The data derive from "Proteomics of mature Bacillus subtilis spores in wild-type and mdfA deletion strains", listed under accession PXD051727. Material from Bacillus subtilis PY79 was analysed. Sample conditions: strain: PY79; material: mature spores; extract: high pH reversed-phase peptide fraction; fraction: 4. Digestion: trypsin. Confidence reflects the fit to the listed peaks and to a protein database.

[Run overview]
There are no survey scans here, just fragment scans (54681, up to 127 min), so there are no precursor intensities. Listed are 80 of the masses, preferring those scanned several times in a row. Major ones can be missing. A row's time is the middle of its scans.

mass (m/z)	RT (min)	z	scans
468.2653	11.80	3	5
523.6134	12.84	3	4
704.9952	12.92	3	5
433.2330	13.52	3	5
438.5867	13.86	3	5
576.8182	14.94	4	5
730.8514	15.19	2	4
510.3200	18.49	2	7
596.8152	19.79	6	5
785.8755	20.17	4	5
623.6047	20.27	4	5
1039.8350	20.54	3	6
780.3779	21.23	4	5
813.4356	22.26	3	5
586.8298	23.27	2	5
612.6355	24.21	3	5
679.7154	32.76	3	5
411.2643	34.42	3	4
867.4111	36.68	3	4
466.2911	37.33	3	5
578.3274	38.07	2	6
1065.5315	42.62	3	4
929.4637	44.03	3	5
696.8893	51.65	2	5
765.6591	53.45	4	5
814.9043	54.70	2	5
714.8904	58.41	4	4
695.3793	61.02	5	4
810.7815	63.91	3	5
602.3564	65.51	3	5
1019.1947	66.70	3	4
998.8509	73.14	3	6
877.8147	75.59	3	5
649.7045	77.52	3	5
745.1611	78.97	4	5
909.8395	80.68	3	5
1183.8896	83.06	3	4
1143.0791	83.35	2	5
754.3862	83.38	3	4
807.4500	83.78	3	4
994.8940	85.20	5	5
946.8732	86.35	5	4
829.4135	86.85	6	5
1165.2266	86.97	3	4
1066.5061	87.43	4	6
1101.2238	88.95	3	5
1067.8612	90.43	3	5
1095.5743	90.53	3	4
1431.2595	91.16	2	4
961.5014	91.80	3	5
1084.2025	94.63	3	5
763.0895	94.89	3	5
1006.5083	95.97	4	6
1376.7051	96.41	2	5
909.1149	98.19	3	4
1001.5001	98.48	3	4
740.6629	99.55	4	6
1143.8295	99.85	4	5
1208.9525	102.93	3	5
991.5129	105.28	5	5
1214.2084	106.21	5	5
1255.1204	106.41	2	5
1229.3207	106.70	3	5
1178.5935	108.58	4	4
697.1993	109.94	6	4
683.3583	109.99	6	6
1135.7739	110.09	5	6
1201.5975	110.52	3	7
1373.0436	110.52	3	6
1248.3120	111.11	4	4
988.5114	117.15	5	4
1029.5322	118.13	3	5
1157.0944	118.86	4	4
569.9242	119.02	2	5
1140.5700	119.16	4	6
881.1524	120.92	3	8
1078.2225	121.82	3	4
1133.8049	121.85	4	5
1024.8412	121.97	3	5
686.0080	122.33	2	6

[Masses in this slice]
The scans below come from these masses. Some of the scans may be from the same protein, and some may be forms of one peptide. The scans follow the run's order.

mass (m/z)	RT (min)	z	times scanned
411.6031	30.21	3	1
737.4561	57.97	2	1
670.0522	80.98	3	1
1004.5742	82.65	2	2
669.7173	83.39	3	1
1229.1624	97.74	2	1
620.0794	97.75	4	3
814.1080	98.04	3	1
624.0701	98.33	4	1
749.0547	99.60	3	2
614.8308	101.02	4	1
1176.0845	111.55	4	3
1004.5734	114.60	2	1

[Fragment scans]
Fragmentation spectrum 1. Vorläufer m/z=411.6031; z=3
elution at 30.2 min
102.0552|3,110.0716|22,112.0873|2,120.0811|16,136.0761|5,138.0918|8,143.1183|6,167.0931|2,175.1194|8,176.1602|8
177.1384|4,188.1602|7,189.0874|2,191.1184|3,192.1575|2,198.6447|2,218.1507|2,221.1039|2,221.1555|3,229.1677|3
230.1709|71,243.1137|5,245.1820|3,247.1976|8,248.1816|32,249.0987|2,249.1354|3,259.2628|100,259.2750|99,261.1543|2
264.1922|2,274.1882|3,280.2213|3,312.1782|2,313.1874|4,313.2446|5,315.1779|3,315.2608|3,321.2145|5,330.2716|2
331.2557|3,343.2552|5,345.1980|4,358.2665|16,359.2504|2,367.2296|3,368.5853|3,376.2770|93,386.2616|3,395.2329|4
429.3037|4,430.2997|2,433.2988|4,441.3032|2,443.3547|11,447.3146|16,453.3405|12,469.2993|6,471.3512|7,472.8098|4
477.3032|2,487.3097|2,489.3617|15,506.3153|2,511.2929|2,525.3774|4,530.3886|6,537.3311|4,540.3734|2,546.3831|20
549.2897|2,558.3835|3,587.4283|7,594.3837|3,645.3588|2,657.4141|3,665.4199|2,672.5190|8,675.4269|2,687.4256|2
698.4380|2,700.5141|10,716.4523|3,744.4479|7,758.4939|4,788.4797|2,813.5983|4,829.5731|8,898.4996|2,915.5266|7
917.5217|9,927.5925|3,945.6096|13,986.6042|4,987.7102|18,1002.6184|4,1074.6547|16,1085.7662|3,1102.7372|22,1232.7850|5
First choice: (+229.16)-KLSEGIK(+229.16), 0.45 / K(+229.16)LSEGIK(+229.16), 0.30
Same sequence; the site is what is uncertain.
Protein: Enolase (eno, P37869), if the peptide is right
Fragment annotation (first sequence):
ion	m/z
imm(E)	102.0552
cleaved tag	230.1709
y2^2	245.1820
a1	330.2716
b1	358.2665
y1-NH3	359.2504
y1	376.2770
a2	443.3547
b2-H2O	453.3405
b2	471.3512
y2	489.3617
a3	530.3886
b3-H2O	540.3734
y3	546.3831
b3	558.3835
y4-H2O	657.4141
y4	675.4269
b4	687.4256
a5	716.4523
b5	744.4479

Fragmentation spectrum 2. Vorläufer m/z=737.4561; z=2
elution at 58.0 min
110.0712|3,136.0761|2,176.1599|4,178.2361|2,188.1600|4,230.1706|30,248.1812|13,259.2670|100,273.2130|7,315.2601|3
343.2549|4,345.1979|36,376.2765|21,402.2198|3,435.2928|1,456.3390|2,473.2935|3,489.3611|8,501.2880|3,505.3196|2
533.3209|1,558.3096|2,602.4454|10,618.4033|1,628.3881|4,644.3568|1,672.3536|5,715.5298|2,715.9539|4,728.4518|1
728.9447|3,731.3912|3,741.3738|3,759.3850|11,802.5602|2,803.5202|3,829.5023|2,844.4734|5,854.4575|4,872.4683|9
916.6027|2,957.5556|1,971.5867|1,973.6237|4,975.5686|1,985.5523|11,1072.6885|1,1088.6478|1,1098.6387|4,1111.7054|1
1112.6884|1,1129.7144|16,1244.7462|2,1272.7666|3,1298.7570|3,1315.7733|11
First choice: (+229.16)-N(+0.98)GVGNSILIK(+229.16), 0.99
Protein: Enolase (eno, P37869)
Fragment annotation:
ion	m/z
cleaved tag	230.1706
b1	345.1979
y1	376.2765
b2	402.2198
a3	473.2935
y2	489.3611
b3	501.2880
b4	558.3096
y3	602.4454
a5	644.3568
b5	672.3536
y4	715.5298
p-H2O^2	728.4518
p-NH3^2	728.9447
a6	731.3912
b6-H2O	741.3738
b6	759.3850
y5	802.5602
a7	844.4734
b7-H2O	854.4575
b7	872.4683
y6	916.6027
a8	957.5556
y7	973.6237
b8	985.5523
y8	1072.6885
b9	1098.6387
y9-H2O	1111.7054
y9-NH3	1112.6884
y9	1129.7144

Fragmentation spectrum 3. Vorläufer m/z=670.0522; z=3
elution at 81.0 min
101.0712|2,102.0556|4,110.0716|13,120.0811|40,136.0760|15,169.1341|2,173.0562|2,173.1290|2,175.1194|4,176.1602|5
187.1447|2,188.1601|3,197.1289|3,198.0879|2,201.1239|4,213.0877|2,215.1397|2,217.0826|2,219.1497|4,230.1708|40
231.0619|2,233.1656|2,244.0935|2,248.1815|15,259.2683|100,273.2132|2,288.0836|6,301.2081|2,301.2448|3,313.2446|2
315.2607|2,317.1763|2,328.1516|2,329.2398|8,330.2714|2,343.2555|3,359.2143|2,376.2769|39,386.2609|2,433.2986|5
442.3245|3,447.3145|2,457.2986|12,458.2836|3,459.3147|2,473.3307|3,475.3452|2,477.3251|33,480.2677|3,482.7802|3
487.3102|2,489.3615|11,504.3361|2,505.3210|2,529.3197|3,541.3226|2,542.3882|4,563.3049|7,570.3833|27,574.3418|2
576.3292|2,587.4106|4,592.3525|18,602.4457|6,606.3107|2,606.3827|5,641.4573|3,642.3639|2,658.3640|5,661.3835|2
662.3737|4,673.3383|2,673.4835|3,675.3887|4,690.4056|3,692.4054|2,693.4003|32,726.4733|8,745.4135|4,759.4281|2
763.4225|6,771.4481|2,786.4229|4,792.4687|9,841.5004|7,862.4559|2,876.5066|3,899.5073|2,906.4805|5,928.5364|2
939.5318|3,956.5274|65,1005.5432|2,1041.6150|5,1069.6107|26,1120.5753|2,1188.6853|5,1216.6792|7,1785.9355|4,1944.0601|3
First choice: (+229.16)-VQLVGDDLFVTN(+0.98)TK(+229.16), 0.99
Protein: Enolase (eno, P37869)
Fragment annotation:
ion	m/z
imm(Q)	101.0712
imm(F)	120.0811
int GD	173.0562
int VT-CO	173.1290
int VT	201.1239
int TN(+0.98)	217.0826
cleaved tag	230.1708
int DD	231.0619
int GDD	288.0836
a1	301.2448
b1	329.2398
y1	376.2769
b2	457.2986
y2-H2O	459.3147
y2	477.3251
a3	542.3882
b3	570.3833
y3-H2O	574.3418
y3	592.3525
y4-H2O	675.3887
y4	693.4003
b5	726.4733
y5	792.4687
b6	841.5004
a7	928.5364
y6	939.5318
b7	956.5274
a8	1041.6150
b8	1069.6107
a9	1188.6853
b9	1216.6792

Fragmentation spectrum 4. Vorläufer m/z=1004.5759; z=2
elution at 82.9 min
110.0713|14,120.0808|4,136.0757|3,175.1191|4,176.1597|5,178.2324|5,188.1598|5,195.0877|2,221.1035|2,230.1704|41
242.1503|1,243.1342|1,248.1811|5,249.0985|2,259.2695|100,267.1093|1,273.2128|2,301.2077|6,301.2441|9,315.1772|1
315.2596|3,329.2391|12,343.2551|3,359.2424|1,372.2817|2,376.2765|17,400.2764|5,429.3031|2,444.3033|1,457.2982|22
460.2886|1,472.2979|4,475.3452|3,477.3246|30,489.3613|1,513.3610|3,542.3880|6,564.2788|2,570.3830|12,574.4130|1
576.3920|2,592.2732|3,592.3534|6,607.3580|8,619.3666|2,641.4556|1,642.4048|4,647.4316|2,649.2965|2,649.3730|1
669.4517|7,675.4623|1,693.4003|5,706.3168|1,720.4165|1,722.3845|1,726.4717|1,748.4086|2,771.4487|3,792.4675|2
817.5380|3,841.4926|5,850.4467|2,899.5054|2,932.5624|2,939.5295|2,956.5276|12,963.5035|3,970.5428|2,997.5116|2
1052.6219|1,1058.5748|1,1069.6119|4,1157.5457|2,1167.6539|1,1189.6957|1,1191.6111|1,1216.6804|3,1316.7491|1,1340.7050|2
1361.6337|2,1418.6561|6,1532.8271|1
The same neutral mass as scan 3, at another charge, but 2 min later. Shared peaks include that scan's b8, b9, y1, y2, y3, y4, y5 and y6.
First choice: (+229.16)-VQLVGDDLFVTN(+0.98)TK(+229.16), 0.99
Protein: Enolase (eno, P37869)
Fragment annotation:
ion	m/z
imm(F)	120.0808
cleaved tag	230.1704
a1	301.2441
b1	329.2391
y1	376.2765
a2	429.3031
b2	457.2982
y2	477.3246
a3	542.3880
b3	570.3830
y3	592.3534
a4	641.4556
b4	669.4517
y4	693.4003
b5	726.4717
y5	792.4675
b6	841.4926
y6	939.5295
b7	956.5276
y7	1052.6219
b8	1069.6119
y8	1167.6539
b9	1216.6804

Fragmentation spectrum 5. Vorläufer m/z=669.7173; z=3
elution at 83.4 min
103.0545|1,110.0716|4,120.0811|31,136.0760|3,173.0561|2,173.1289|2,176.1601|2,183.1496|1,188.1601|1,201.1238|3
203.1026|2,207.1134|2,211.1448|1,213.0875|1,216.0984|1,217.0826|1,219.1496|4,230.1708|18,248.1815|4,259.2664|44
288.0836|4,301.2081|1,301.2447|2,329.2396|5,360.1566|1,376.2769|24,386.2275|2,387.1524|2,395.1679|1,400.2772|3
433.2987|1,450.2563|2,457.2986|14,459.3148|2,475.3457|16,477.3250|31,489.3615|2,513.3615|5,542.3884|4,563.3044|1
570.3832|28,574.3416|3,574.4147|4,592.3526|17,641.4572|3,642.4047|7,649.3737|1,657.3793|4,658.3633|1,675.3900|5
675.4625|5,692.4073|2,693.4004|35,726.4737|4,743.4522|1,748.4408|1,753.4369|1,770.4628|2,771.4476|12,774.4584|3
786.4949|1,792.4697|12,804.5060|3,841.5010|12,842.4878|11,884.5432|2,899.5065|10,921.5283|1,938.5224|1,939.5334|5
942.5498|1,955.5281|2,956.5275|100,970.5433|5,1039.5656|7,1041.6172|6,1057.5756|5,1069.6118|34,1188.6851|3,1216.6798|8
Compared with scan 3, the neutral mass is about 1.00 Da lighter. The peaks in common include scan 3's b3, b5, b6, b7, b8, b9, y1 and y2.
First choice: (+229.16)-VQLVGDDLFVTNTK(+229.16), 0.90
Protein: Enolase (eno, P37869)
Fragment annotation:
ion	m/z
imm(F)	120.0811
int GD	173.0561
int VT-CO	173.1289
int VT	201.1238
int TN	216.0984
cleaved tag	230.1708
int GDD	288.0836
a1	301.2447
b1	329.2396
y1	376.2769
int VGDD	387.1524
b2	457.2986
y2-H2O	459.3148
y2	477.3250
a3	542.3884
b3	570.3832
y3-NH3	574.3416
y4-NH3	675.3900
b5	726.4737
y5-NH3	774.4584
b6	841.5010
y6-NH3	921.5283
b7-H2O	938.5224
b7	956.5275
a8	1041.6172
b8	1069.6118
a9	1188.6851
b9	1216.6798
Further peaks fit a co-eluting peptide: (+229.16)-AVLEEAGASFETVVK(+229.16) (3+), giving b2 400.2772, y2 475.3457, b3 513.3615, y3 574.4147, b4 642.4047, y4 675.4625, b5 771.4476, y5 804.5060, b6 842.4878, b7 899.5065, b8 970.5433, b9 1057.5756

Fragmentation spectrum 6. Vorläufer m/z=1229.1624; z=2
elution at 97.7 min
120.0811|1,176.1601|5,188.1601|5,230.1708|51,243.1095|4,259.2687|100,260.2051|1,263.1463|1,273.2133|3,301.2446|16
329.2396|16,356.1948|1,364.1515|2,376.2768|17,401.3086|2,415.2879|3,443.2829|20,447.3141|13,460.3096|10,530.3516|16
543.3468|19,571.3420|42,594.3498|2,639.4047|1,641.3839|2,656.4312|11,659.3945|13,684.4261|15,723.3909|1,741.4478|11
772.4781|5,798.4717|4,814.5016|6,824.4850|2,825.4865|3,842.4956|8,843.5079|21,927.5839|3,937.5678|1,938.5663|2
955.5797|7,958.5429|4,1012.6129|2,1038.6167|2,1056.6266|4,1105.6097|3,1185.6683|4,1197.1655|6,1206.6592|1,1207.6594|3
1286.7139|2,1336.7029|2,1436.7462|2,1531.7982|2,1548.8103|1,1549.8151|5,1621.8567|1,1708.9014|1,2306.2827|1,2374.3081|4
First choice: (+229.16)-VNQIGTLTETFDAIEM(+15.99)AK(+229.16) with an M+2 precursor, 0.99
Protein: Enolase (eno, P37869)
Fragment annotation:
ion	m/z
imm(F)	120.0811
cleaved tag	230.1708
int NQ	243.1095
a1	301.2446
b1	329.2396
int NQI	356.1948
int TFD	364.1515
y1	376.2768
a2	415.2879
b2	443.2829
y2	447.3141
y3-CH4SO	530.3516
a3	543.3468
b3	571.3420
y3	594.3498
a4	656.4312
y4-CH4SO	659.3945
b4	684.4261
y4	723.3909
b5	741.4478
y5-CH4SO	772.4781
a6	814.5016
b6-H2O	824.4850
b6-H2O+i	825.4865
b6	842.4956
a7	927.5839
b7-H2O	937.5678
b7-H2O+i	938.5663
b7	955.5797
y7-CH4SO	958.5429
b8-H2O	1038.6167
b8	1056.6266
y8-CH4SO	1105.6097
b9	1185.6683
y9-CH4SO	1206.6592
y9-CH4SO+i	1207.6594
b10	1286.7139
y11-CH4SO	1436.7462
b12-NH3	1531.7982
b12	1548.8103
b12+i	1549.8151

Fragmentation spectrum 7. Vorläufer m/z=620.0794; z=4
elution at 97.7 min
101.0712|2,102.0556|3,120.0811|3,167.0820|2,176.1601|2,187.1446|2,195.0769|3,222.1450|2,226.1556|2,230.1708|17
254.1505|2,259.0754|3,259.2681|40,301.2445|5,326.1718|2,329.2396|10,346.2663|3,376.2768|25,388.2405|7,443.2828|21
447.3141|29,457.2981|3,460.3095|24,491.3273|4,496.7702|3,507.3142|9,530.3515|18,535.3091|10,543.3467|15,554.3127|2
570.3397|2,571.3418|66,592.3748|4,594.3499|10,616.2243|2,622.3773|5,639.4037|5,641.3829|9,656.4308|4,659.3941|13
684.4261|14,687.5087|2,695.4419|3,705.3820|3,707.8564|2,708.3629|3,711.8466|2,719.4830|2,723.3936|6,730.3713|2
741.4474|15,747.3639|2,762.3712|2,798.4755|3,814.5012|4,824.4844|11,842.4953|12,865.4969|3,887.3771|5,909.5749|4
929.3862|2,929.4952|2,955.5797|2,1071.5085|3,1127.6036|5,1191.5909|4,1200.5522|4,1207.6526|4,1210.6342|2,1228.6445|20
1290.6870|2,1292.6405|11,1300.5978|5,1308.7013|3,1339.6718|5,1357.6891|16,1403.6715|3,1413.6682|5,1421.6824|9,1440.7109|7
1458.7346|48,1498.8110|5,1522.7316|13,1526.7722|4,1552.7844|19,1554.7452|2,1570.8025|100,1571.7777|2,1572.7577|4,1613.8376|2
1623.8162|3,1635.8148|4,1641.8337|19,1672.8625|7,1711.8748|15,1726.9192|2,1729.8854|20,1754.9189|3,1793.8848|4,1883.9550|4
First choice: (+229.16)-VNQIGTLTETFDAIEM(+15.99)AK(+229.16) plus a sodium ion in place of a proton (+21.982 Da), site not determined, 0.90
Protein: Enolase (eno, P37869)
Fragment annotation:
ion	m/z
imm(Q)	101.0712
imm(E)	102.0556
imm(F)	120.0811
cleaved tag	230.1708
a1	301.2445
b1	329.2396
y1	376.2768
b2	443.2828
y2	447.3141
y3-CH4SO	530.3515
a3	543.3467
b3-NH3	554.3127
b3	571.3418
y3	594.3499
a4	656.4308
y4-CH4SO	659.3941
b4	684.4261
y4-H2O	705.3820
y4	723.3936
b5	741.4474
a6	814.5012
b6-H2O	824.4844
b6	842.4953
b7	955.5797
y8	1191.5909
y9-CH4SO	1228.6445
y9	1292.6405
y10-CH4SO	1357.6891
y10-H2O	1403.6715
y10	1421.6824
y11-CH4SO	1458.7346
y11	1522.7316
b12-H2O	1552.7844
b12	1570.8025
a13	1613.8376
b13-H2O	1623.8162
y12	1635.8148
b13	1641.8337
y13-CH4SO	1672.8625
a14	1726.9192
y14-CH4SO	1729.8854
b14	1754.9189
y14	1793.8848
b15	1883.9550

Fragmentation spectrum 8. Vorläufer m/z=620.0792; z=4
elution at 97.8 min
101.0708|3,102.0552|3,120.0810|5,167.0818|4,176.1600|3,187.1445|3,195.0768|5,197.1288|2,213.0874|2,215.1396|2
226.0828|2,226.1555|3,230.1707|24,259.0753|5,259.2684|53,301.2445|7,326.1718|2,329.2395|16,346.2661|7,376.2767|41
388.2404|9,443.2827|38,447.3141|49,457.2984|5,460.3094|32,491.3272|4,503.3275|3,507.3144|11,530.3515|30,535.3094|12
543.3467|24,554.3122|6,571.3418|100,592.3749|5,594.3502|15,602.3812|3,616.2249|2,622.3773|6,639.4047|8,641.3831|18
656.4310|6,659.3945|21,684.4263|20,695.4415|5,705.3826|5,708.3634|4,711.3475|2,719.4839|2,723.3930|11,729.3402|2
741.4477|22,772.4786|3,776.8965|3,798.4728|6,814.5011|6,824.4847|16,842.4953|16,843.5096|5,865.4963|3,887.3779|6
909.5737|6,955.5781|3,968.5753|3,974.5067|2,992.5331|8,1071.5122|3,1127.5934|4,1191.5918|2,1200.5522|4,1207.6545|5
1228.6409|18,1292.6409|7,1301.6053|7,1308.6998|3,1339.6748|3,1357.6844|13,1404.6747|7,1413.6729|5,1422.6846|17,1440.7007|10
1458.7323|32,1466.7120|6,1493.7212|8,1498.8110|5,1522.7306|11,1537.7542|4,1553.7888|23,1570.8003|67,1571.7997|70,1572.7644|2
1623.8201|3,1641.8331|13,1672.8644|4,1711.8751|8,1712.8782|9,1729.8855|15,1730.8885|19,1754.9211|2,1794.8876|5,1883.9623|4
The same precursor as scan 7 and at about the same time. A modification may sit on another residue here, which would move the fragments between the two sites. The peaks in common include scan 7's b13, b14, b15, y1, y2, y3, y4 and y11.
First choice: (+229.16)-VNQIGTLTETFDAIEM(+15.99)AK(+229.16) with a sodium ion in place of a proton (+21.982 Da) (unlocalised), 0.90
Protein: Enolase (eno, P37869)
Fragment annotation:
ion	m/z
imm(Q)	101.0708
imm(E)	102.0552
imm(F)	120.0810
int TL-CO	187.1445
int TL-H2O	197.1288
int TL	215.1396
cleaved tag	230.1707
a1	301.2445
b1	329.2395
y1	376.2767
b2	443.2827
y2	447.3141
y3-CH4SO	530.3515
a3	543.3467
b3-NH3	554.3122
b3	571.3418
y3	594.3502
a4	656.4310
y4-CH4SO	659.3945
b4	684.4263
y4-H2O	705.3826
y10^2	711.3475
y4	723.3930
b5	741.4477
y5-CH4SO	772.4786
a6	814.5011
b6-H2O	824.4847
b6	842.4953
b7	955.5781
b9	1207.6545
b10	1308.6998
y10-CH4SO	1357.6844
y11-CH4SO	1458.7323
y11	1522.7306
b12	1570.8003
b12+i	1571.7997
b13-H2O	1623.8201
b13	1641.8331
y13-CH4SO	1672.8644
y14-CH4SO	1729.8855
y14-CH4SO+i	1730.8885
b14	1754.9211
b15	1883.9623

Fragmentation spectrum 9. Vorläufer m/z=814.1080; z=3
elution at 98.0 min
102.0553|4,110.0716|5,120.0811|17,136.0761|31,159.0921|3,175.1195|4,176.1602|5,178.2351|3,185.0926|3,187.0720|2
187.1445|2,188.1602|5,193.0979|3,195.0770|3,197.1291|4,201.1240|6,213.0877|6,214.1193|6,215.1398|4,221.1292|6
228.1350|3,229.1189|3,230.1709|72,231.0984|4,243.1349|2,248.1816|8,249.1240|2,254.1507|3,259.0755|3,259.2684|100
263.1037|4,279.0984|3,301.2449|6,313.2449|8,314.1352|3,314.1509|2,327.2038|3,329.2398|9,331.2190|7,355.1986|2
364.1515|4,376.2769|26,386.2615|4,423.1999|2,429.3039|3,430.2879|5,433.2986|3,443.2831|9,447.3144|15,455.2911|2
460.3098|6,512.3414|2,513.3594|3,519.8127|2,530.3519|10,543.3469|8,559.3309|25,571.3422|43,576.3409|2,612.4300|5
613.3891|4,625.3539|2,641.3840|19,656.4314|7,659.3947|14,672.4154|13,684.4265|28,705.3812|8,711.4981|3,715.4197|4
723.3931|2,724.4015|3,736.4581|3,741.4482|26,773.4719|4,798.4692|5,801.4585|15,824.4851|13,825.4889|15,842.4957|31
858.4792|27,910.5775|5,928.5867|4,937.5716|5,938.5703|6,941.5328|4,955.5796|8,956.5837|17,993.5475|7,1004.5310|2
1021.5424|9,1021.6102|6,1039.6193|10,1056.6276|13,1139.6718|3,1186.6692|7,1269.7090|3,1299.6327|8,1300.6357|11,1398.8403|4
First choice: (+229.16)-VNQIGTLTETFDAIEMAK(+229.16) with an M+1 precursor, 0.99
Protein: Enolase (eno, P37869)
Fragment annotation:
ion	m/z
imm(E)	102.0553
imm(F)	120.0811
cleaved tag	230.1709
a1	301.2449
b1	329.2398
int TFD	364.1515
y1	376.2769
y2-H2O	429.3039
y2-NH3	430.2879
b2	443.2831
y2	447.3144
a3	543.3469
b3	571.3422
a4	656.4314
b4	684.4265
b5	741.4482
b6-H2O	824.4851
b6-H2O+i	825.4889
b6	842.4957
b7-H2O	937.5716
b7-H2O+i	938.5703
b7	955.5796
b7+i	956.5837
b8	1056.6276

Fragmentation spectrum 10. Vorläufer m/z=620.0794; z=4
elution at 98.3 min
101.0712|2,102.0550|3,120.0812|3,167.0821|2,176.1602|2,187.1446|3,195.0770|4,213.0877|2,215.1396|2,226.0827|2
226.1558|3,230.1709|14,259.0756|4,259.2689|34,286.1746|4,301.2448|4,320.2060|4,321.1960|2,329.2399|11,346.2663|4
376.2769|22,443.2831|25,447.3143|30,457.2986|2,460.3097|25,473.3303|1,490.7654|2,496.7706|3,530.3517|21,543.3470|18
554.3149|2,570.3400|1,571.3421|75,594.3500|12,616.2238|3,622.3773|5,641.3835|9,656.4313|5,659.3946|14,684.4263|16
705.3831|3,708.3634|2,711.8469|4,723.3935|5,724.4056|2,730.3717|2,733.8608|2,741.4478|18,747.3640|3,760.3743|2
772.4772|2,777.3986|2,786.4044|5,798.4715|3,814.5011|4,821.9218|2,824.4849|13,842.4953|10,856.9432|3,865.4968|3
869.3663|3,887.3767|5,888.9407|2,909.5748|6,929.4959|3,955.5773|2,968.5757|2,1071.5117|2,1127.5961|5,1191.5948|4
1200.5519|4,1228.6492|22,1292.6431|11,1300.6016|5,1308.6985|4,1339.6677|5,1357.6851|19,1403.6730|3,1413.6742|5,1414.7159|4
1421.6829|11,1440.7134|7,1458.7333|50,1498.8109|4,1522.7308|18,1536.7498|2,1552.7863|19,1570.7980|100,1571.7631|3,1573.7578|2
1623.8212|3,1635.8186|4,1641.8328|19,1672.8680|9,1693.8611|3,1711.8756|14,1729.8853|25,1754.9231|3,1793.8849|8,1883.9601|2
Same precursor as scan 7. A modification may sit on another residue here, which would move the fragments between the two sites. Recurring here: that scan's y1, y2, y3, y4, y10, y11, y12 and y14.
First choice: (+229.16)-VNQIGTLTETFDAIEM(+15.99)AK(+229.16), carrying a sodium ion in place of a proton (+21.982 Da) at an undetermined site, 0.90
Protein: Enolase (eno, P37869)
Fragment annotation:
ion	m/z
imm(Q)	101.0712
imm(E)	102.0550
imm(F)	120.0812
int TL-CO	187.1446
int TL	215.1396
cleaved tag	230.1709
a1	301.2448
b1	329.2399
y1	376.2769
b2	443.2831
y2	447.3143
y3-CH4SO	530.3517
a3	543.3470
b3-NH3	554.3149
b3	571.3421
y3	594.3500
a4	656.4313
y4-CH4SO	659.3946
b4	684.4263
y4-H2O	705.3831
y4	723.3935
b5	741.4478
y5-CH4SO	772.4772
a6	814.5011
b6-H2O	824.4849
b6	842.4953
y14-NH3^2	888.9407
b7	955.5773
b10	1308.6985
y10-CH4SO	1357.6851
y10-H2O	1403.6730
y10	1421.6829
y11-CH4SO	1458.7333
y11	1522.7308
b12-H2O	1552.7863
b12	1570.7980
b13-H2O	1623.8212
y12	1635.8186
b13	1641.8328
y13-CH4SO	1672.8680
y14-CH4SO	1729.8853
b14	1754.9231
y14	1793.8849
b15	1883.9601

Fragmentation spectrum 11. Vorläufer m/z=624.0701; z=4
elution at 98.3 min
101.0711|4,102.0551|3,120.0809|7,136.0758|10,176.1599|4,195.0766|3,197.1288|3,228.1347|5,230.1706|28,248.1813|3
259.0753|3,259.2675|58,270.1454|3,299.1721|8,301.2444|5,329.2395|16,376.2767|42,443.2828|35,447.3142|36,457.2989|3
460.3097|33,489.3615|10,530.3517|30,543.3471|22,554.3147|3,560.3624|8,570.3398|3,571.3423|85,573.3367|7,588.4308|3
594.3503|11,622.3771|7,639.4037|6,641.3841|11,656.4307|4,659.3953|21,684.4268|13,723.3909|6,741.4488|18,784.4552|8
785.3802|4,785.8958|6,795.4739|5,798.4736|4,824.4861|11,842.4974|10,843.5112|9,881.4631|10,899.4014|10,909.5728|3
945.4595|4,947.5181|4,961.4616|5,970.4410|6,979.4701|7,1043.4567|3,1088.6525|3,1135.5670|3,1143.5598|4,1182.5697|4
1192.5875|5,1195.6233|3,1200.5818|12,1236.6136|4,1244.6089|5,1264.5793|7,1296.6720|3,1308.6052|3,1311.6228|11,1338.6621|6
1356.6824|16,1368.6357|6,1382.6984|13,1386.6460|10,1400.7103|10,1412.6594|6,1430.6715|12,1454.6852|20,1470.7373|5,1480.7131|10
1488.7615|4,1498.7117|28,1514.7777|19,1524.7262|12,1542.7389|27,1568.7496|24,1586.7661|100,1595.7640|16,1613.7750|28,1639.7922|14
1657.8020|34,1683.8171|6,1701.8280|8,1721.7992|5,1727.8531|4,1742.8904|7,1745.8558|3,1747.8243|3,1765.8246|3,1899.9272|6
Compared with scan 7, this peptide measures about 15.96 Da heavier. Recurring here: that scan's b3, b4, b5, b6, y1, y2, y3 and y4. Shifted by that mass: scan 7's b12 to 1586.7661, b13 to 1657.8020, b15 to 1899.9272, y9 to 1308.6052.
First choice: (+229.16)-VNQIGTLTETFDAIEM(+15.99)AK(+229.16), carrying a calcium ion in place of two protons (+37.947 Da) at an undetermined site, 0.90
Protein: Enolase (eno, P37869)
Fragment annotation:
ion	m/z
imm(Q)	101.0711
imm(E)	102.0551
imm(F)	120.0809
cleaved tag	230.1706
int QIG	299.1721
a1	301.2444
b1	329.2395
y1	376.2767
b2	443.2828
y2	447.3142
y3-CH4SO	530.3517
a3	543.3471
b3-NH3	554.3147
b3	571.3423
y3	594.3503
a4	656.4307
y4-CH4SO	659.3953
b4	684.4268
y4	723.3909
b5	741.4488
b6-H2O	824.4861
b6	842.4974
y6-CH4SO	843.5112
y7-NH3	1043.4567
y8-CH4SO	1143.5598
y9-CH4SO	1244.6089
y9	1308.6052
b12-H2O	1568.7496
b12	1586.7661
b13-H2O	1639.7922
b13	1657.8020
y14-CH4SO	1745.8558
b15	1899.9272

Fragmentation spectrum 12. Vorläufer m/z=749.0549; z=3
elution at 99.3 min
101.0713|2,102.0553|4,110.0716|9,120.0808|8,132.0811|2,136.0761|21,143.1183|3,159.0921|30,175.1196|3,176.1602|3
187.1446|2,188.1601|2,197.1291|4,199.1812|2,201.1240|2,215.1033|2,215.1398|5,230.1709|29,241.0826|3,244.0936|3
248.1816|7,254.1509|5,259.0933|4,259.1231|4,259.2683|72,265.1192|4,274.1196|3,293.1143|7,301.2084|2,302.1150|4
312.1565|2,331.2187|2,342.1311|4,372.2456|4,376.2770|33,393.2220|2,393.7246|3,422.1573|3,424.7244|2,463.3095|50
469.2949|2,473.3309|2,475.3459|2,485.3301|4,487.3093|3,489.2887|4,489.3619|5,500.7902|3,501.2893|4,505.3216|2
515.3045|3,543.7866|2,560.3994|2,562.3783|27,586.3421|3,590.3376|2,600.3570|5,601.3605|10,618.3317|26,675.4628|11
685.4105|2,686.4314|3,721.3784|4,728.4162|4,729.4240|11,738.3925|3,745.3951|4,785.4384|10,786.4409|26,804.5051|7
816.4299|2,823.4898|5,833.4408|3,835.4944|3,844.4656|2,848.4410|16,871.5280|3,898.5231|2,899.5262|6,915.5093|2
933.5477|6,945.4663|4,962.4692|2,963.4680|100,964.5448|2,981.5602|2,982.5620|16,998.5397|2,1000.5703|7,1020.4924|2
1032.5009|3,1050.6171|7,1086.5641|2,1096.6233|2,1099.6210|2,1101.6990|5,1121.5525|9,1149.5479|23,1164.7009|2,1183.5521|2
First choice: (+229.16)-TSAEMVDWYEELVSK(+229.16), 0.99
Protein: Enolase (eno, P37869)
Fragment annotation:
ion	m/z
imm(E)	102.0553
imm(Y)	136.0761
imm(W)	159.0921
int VD	215.1033
cleaved tag	230.1709
int EE-H2O	241.0826
int EE	259.0933
int YE-CO	265.1192
int DW-CO	274.1196
int YE	293.1143
int DW	302.1150
b1	331.2187
y1	376.2770
int YEE	422.1573
y2	463.3095
b3	489.2887
y3	562.3783
a4	590.3376
b4	618.3317
y4	675.4628
y5	804.5051
b6	848.4410
y6	933.5477
b7-H2O	945.4663
b7	963.4680
a8	1121.5525
b8	1149.5479

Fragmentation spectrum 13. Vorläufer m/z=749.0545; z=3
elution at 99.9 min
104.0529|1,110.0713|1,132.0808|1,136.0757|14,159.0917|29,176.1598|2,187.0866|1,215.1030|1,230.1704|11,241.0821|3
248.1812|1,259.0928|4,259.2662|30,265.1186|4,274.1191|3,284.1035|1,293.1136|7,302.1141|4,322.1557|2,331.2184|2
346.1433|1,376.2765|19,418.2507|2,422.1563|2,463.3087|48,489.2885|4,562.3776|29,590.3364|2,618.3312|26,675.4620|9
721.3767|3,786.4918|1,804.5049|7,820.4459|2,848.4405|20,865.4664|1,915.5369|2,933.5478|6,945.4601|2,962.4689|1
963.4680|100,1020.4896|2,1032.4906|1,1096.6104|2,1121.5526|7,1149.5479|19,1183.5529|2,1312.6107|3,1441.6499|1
Same precursor as scan 12. The peaks in common include that scan's b7, b8, y1, y2, y3, y4, y5 and y6.
First choice: (+229.16)-TSAEMVDWYEELVSK(+229.16), 0.99
Protein: Enolase (eno, P37869)
Fragment annotation:
ion	m/z
imm(M)	104.0529
imm(Y)	136.0757
imm(W)	159.0917
int VD	215.1030
cleaved tag	230.1704
int EE-H2O	241.0821
int EE	259.0928
int YE-CO	265.1186
int DW-CO	274.1191
int YE	293.1136
int DW	302.1141
b1	331.2184
int MVD	346.1433
y1	376.2765
b2	418.2507
int YEE	422.1563
y2	463.3087
b3	489.2885
y3	562.3776
a4	590.3364
b4	618.3312
y4	675.4620
y5-H2O	786.4918
y5	804.5049
a6	820.4459
b6	848.4405
y6-H2O	915.5369
y6	933.5478
b7-H2O	945.4601
b7	963.4680
y7	1096.6104
a8	1121.5526
b8	1149.5479
b9	1312.6107
b10	1441.6499

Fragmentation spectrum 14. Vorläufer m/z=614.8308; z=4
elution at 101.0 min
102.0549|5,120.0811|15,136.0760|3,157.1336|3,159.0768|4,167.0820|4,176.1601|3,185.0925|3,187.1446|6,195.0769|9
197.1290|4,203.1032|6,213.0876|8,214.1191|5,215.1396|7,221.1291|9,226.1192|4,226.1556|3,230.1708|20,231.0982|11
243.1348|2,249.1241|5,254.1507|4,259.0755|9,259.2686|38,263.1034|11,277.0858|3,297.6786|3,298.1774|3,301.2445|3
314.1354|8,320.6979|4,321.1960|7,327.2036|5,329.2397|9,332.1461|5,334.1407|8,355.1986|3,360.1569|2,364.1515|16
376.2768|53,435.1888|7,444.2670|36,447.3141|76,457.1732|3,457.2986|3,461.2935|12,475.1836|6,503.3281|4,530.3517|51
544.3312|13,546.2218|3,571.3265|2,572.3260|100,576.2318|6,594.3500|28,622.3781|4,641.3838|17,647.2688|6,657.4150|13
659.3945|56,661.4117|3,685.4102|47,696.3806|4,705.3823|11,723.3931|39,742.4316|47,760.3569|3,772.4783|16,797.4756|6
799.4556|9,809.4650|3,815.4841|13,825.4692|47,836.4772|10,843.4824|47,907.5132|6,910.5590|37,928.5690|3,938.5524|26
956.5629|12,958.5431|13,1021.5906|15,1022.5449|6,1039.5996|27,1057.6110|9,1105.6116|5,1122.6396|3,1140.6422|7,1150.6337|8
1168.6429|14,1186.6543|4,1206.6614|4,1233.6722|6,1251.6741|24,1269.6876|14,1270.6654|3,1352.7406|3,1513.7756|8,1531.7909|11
Against scan 8, the neutral mass is about 20.99 Da lighter. Shared peaks include that scan's b1, y1, y2, y3 and y4. Moved by the same mass: scan 8's b9 to 1186.6543.
First choice: (+229.16)-VN(+0.98)QIGTLTETFDAIEM(+15.99)AK(+229.16), 0.98
Protein: Enolase (eno, P37869)
Fragment annotation:
ion	m/z
imm(E)	102.0549
imm(F)	120.0811
int GT	159.0768
int TL-CO	187.1446
int TL-H2O	197.1290
int TE-CO	203.1032
int TE-H2O	213.0876
int TL	215.1396
int TF-CO	221.1291
cleaved tag	230.1708
int TE	231.0982
int IE	243.1348
int TF	249.1241
int EM(+15.99)-H2O	259.0755
int FD	263.1034
int EM(+15.99)	277.0858
y3^2	297.6786
a1	301.2445
int TET-H2O	314.1354
b1	329.2397
int TET	332.1461
int FDA	334.1407
int TFD	364.1515
y1	376.2768
int TFDA	435.1888
b2	444.2670
y2	447.3141
y3-CH4SO	530.3517
a3	544.3312
b3	572.3260
y3	594.3500
a4	657.4150
y4-CH4SO	659.3945
b4	685.4102
y4-H2O	705.3823
y4	723.3931
b5	742.4316
y5-CH4SO	772.4783
a6	815.4841
b6-H2O	825.4692
y5	836.4772
b6	843.4824
y6	907.5132
a7	928.5690
b7-H2O	938.5524
b7	956.5629
y7-CH4SO	958.5431
y7	1022.5449
b8-H2O	1039.5996
b8	1057.6110
y8-CH4SO	1105.6116
b9-H2O	1168.6429
b9	1186.6543
y9-CH4SO	1206.6614
b10-H2O	1269.6876
y9	1270.6654
b12-H2O	1531.7909

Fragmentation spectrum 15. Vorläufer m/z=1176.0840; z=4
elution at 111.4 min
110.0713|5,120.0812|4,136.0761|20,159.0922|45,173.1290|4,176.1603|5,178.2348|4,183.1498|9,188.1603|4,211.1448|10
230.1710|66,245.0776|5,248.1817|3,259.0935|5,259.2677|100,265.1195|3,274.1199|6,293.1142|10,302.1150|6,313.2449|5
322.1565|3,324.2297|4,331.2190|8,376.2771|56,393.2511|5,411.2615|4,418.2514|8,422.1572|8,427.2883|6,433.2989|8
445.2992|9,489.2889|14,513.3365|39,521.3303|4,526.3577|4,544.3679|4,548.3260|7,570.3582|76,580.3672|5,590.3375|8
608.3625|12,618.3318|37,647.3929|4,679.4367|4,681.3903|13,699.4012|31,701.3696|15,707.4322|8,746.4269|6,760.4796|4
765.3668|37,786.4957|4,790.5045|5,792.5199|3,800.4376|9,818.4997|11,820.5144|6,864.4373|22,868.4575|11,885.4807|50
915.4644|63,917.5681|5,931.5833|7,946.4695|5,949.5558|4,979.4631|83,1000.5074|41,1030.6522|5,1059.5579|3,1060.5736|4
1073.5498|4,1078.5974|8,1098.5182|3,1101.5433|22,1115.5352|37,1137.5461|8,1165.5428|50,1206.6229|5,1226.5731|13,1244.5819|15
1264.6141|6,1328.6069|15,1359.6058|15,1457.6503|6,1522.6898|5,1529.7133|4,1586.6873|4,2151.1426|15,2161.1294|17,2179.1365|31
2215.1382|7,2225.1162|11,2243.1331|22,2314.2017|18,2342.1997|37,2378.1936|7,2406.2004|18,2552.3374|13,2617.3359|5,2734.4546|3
Against scan 12, this peptide measures about 2456.16 Da heavier. Shared peaks include scan 12's b1, b3, b4 and y1.
First choice: (+229.16)-TSAEM(+15.99)VDWYEELVSK(+229.16)YPIISIEDGLDENDWEGHK(+229.16), 0.99
Protein: Enolase (eno, P37869)
Fragment annotation:
ion	m/z
imm(H)	110.0713
imm(Y)	136.0761
imm(W)	159.0922
int PI-CO	183.1498
int PI	211.1448
cleaved tag	230.1710
int ED	245.0776
int EE	259.0935
int YE-CO	265.1195
int DW-CO	274.1199
int YE	293.1142
int DW	302.1150
int PII	324.2297
b1	331.2190
y1	376.2771
int PIIS	411.2615
b2	418.2514
int YEE	422.1572
int SK(+229.16)-H2O	427.2883
int SK(+229.16)	445.2992
b3	489.2889
y2	513.3365
int K(+229.16)Y	521.3303
int VSK(+229.16)-H2O	526.3577
int VSK(+229.16)	544.3679
y3	570.3582
a4	590.3375
int SK(+229.16)Y	608.3625
b4	618.3318
y4-H2O	681.3903
y4	699.4012
b5-CH4SO	701.3696
int VSK(+229.16)Y	707.4322
b5	765.3668
b6-CH4SO	800.4376
b6	864.4373
y5-NH3	868.4575
y5	885.4807
b7-CH4SO	915.4644
b7	979.4631
y6	1000.5074
b8-CH4SO	1101.5433
a8	1137.5461
b8	1165.5428
y8-NH3	1226.5731
b9-CH4SO	1264.6141
b9	1328.6069
b10	1457.6503
b11-CH4SO	1522.6898
b11	1586.6873
b15-CH4SO	2179.1365
a15	2215.1382
b15-H2O	2225.1162
b15	2243.1331
b16-CH4SO	2342.1997
a16	2378.1936
b16	2406.2004
b18-CH4SO	2552.3374

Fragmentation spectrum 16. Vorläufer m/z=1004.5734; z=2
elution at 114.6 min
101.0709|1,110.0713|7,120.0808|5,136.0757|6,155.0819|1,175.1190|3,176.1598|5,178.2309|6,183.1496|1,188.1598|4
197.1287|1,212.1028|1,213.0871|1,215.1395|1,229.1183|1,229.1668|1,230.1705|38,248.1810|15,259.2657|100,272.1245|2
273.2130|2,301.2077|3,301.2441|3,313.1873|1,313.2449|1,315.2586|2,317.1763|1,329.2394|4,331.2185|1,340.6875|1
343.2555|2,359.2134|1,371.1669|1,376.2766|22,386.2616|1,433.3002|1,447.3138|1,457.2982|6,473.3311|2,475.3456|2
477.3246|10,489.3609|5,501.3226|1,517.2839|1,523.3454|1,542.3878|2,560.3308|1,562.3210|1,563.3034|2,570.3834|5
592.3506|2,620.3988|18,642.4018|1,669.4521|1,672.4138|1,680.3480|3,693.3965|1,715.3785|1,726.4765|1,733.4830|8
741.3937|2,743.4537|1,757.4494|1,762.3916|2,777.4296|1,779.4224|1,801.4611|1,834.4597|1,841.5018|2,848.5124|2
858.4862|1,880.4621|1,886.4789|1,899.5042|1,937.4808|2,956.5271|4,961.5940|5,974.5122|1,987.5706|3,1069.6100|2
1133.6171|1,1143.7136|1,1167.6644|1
Same neutral mass as scan 3, at another charge, but 34 min later. The peaks in common include that scan's b5, b6, b7, b8, y1, y2, y3 and y4.
First choice: (+229.16)-VQLVGDDLFVTN(+0.98)TK(+229.16), 0.99
Protein: Enolase (eno, P37869)
Fragment annotation:
ion	m/z
imm(Q)	101.0709
imm(F)	120.0808
cleaved tag	230.1705
a1	301.2441
b1	329.2394
y1	376.2766
b2	457.2982
y2	477.3246
a3	542.3878
b3	570.3834
y3	592.3506
b4	669.4521
y4	693.3965
b5	726.4765
b6	841.5018
b7	956.5271
b8	1069.6100

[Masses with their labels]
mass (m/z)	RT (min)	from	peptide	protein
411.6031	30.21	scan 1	(+229.16)-KLSEGIK(+229.16) (only a guess)	eno, if the peptide is right
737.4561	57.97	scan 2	(+229.16)-N(+0.98)GVGNSILIK(+229.16)	eno
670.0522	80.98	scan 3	(+229.16)-VQLVGDDLFVTN(+0.98)TK(+229.16)	eno
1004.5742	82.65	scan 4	(+229.16)-VQLVGDDLFVTN(+0.98)TK(+229.16)	eno
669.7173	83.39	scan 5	(+229.16)-VQLVGDDLFVTNTK(+229.16)	eno
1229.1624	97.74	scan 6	(+229.16)-VNQIGTLTETFDAIEM(+15.99)AK(+229.16) with an M+2 precursor	eno
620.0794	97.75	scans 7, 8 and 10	(+229.16)-VNQIGTLTETFDAIEM(+15.99)AK(+229.16) and a sodium ion in place of a proton (+21.982 Da), position not fixed by the fragments	eno
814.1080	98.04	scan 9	(+229.16)-VNQIGTLTETFDAIEMAK(+229.16) with an M+1 precursor	eno
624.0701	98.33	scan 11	(+229.16)-VNQIGTLTETFDAIEM(+15.99)AK(+229.16) with a calcium ion in place of two protons (+37.947 Da); the site is not settled	eno
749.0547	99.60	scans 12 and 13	(+229.16)-TSAEMVDWYEELVSK(+229.16)	eno
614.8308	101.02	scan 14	(+229.16)-VN(+0.98)QIGTLTETFDAIEM(+15.99)AK(+229.16)	eno
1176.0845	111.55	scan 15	(+229.16)-TSAEM(+15.99)VDWYEELVSK(+229.16)YPIISIEDGLDENDWEGHK(+229.16)	eno
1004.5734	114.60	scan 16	(+229.16)-VQLVGDDLFVTN(+0.98)TK(+229.16)	eno

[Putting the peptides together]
- Scans 2, 3, 4, 5, 6, 7, 8, 9, 10, 11, 12, 13, 14, 15 and 16: 5 peptides of Enolase (eno, P37869). These scans cover residues 266-299, 309-322 and 330-357 of its 430 residues. Scan 1 may belong here too.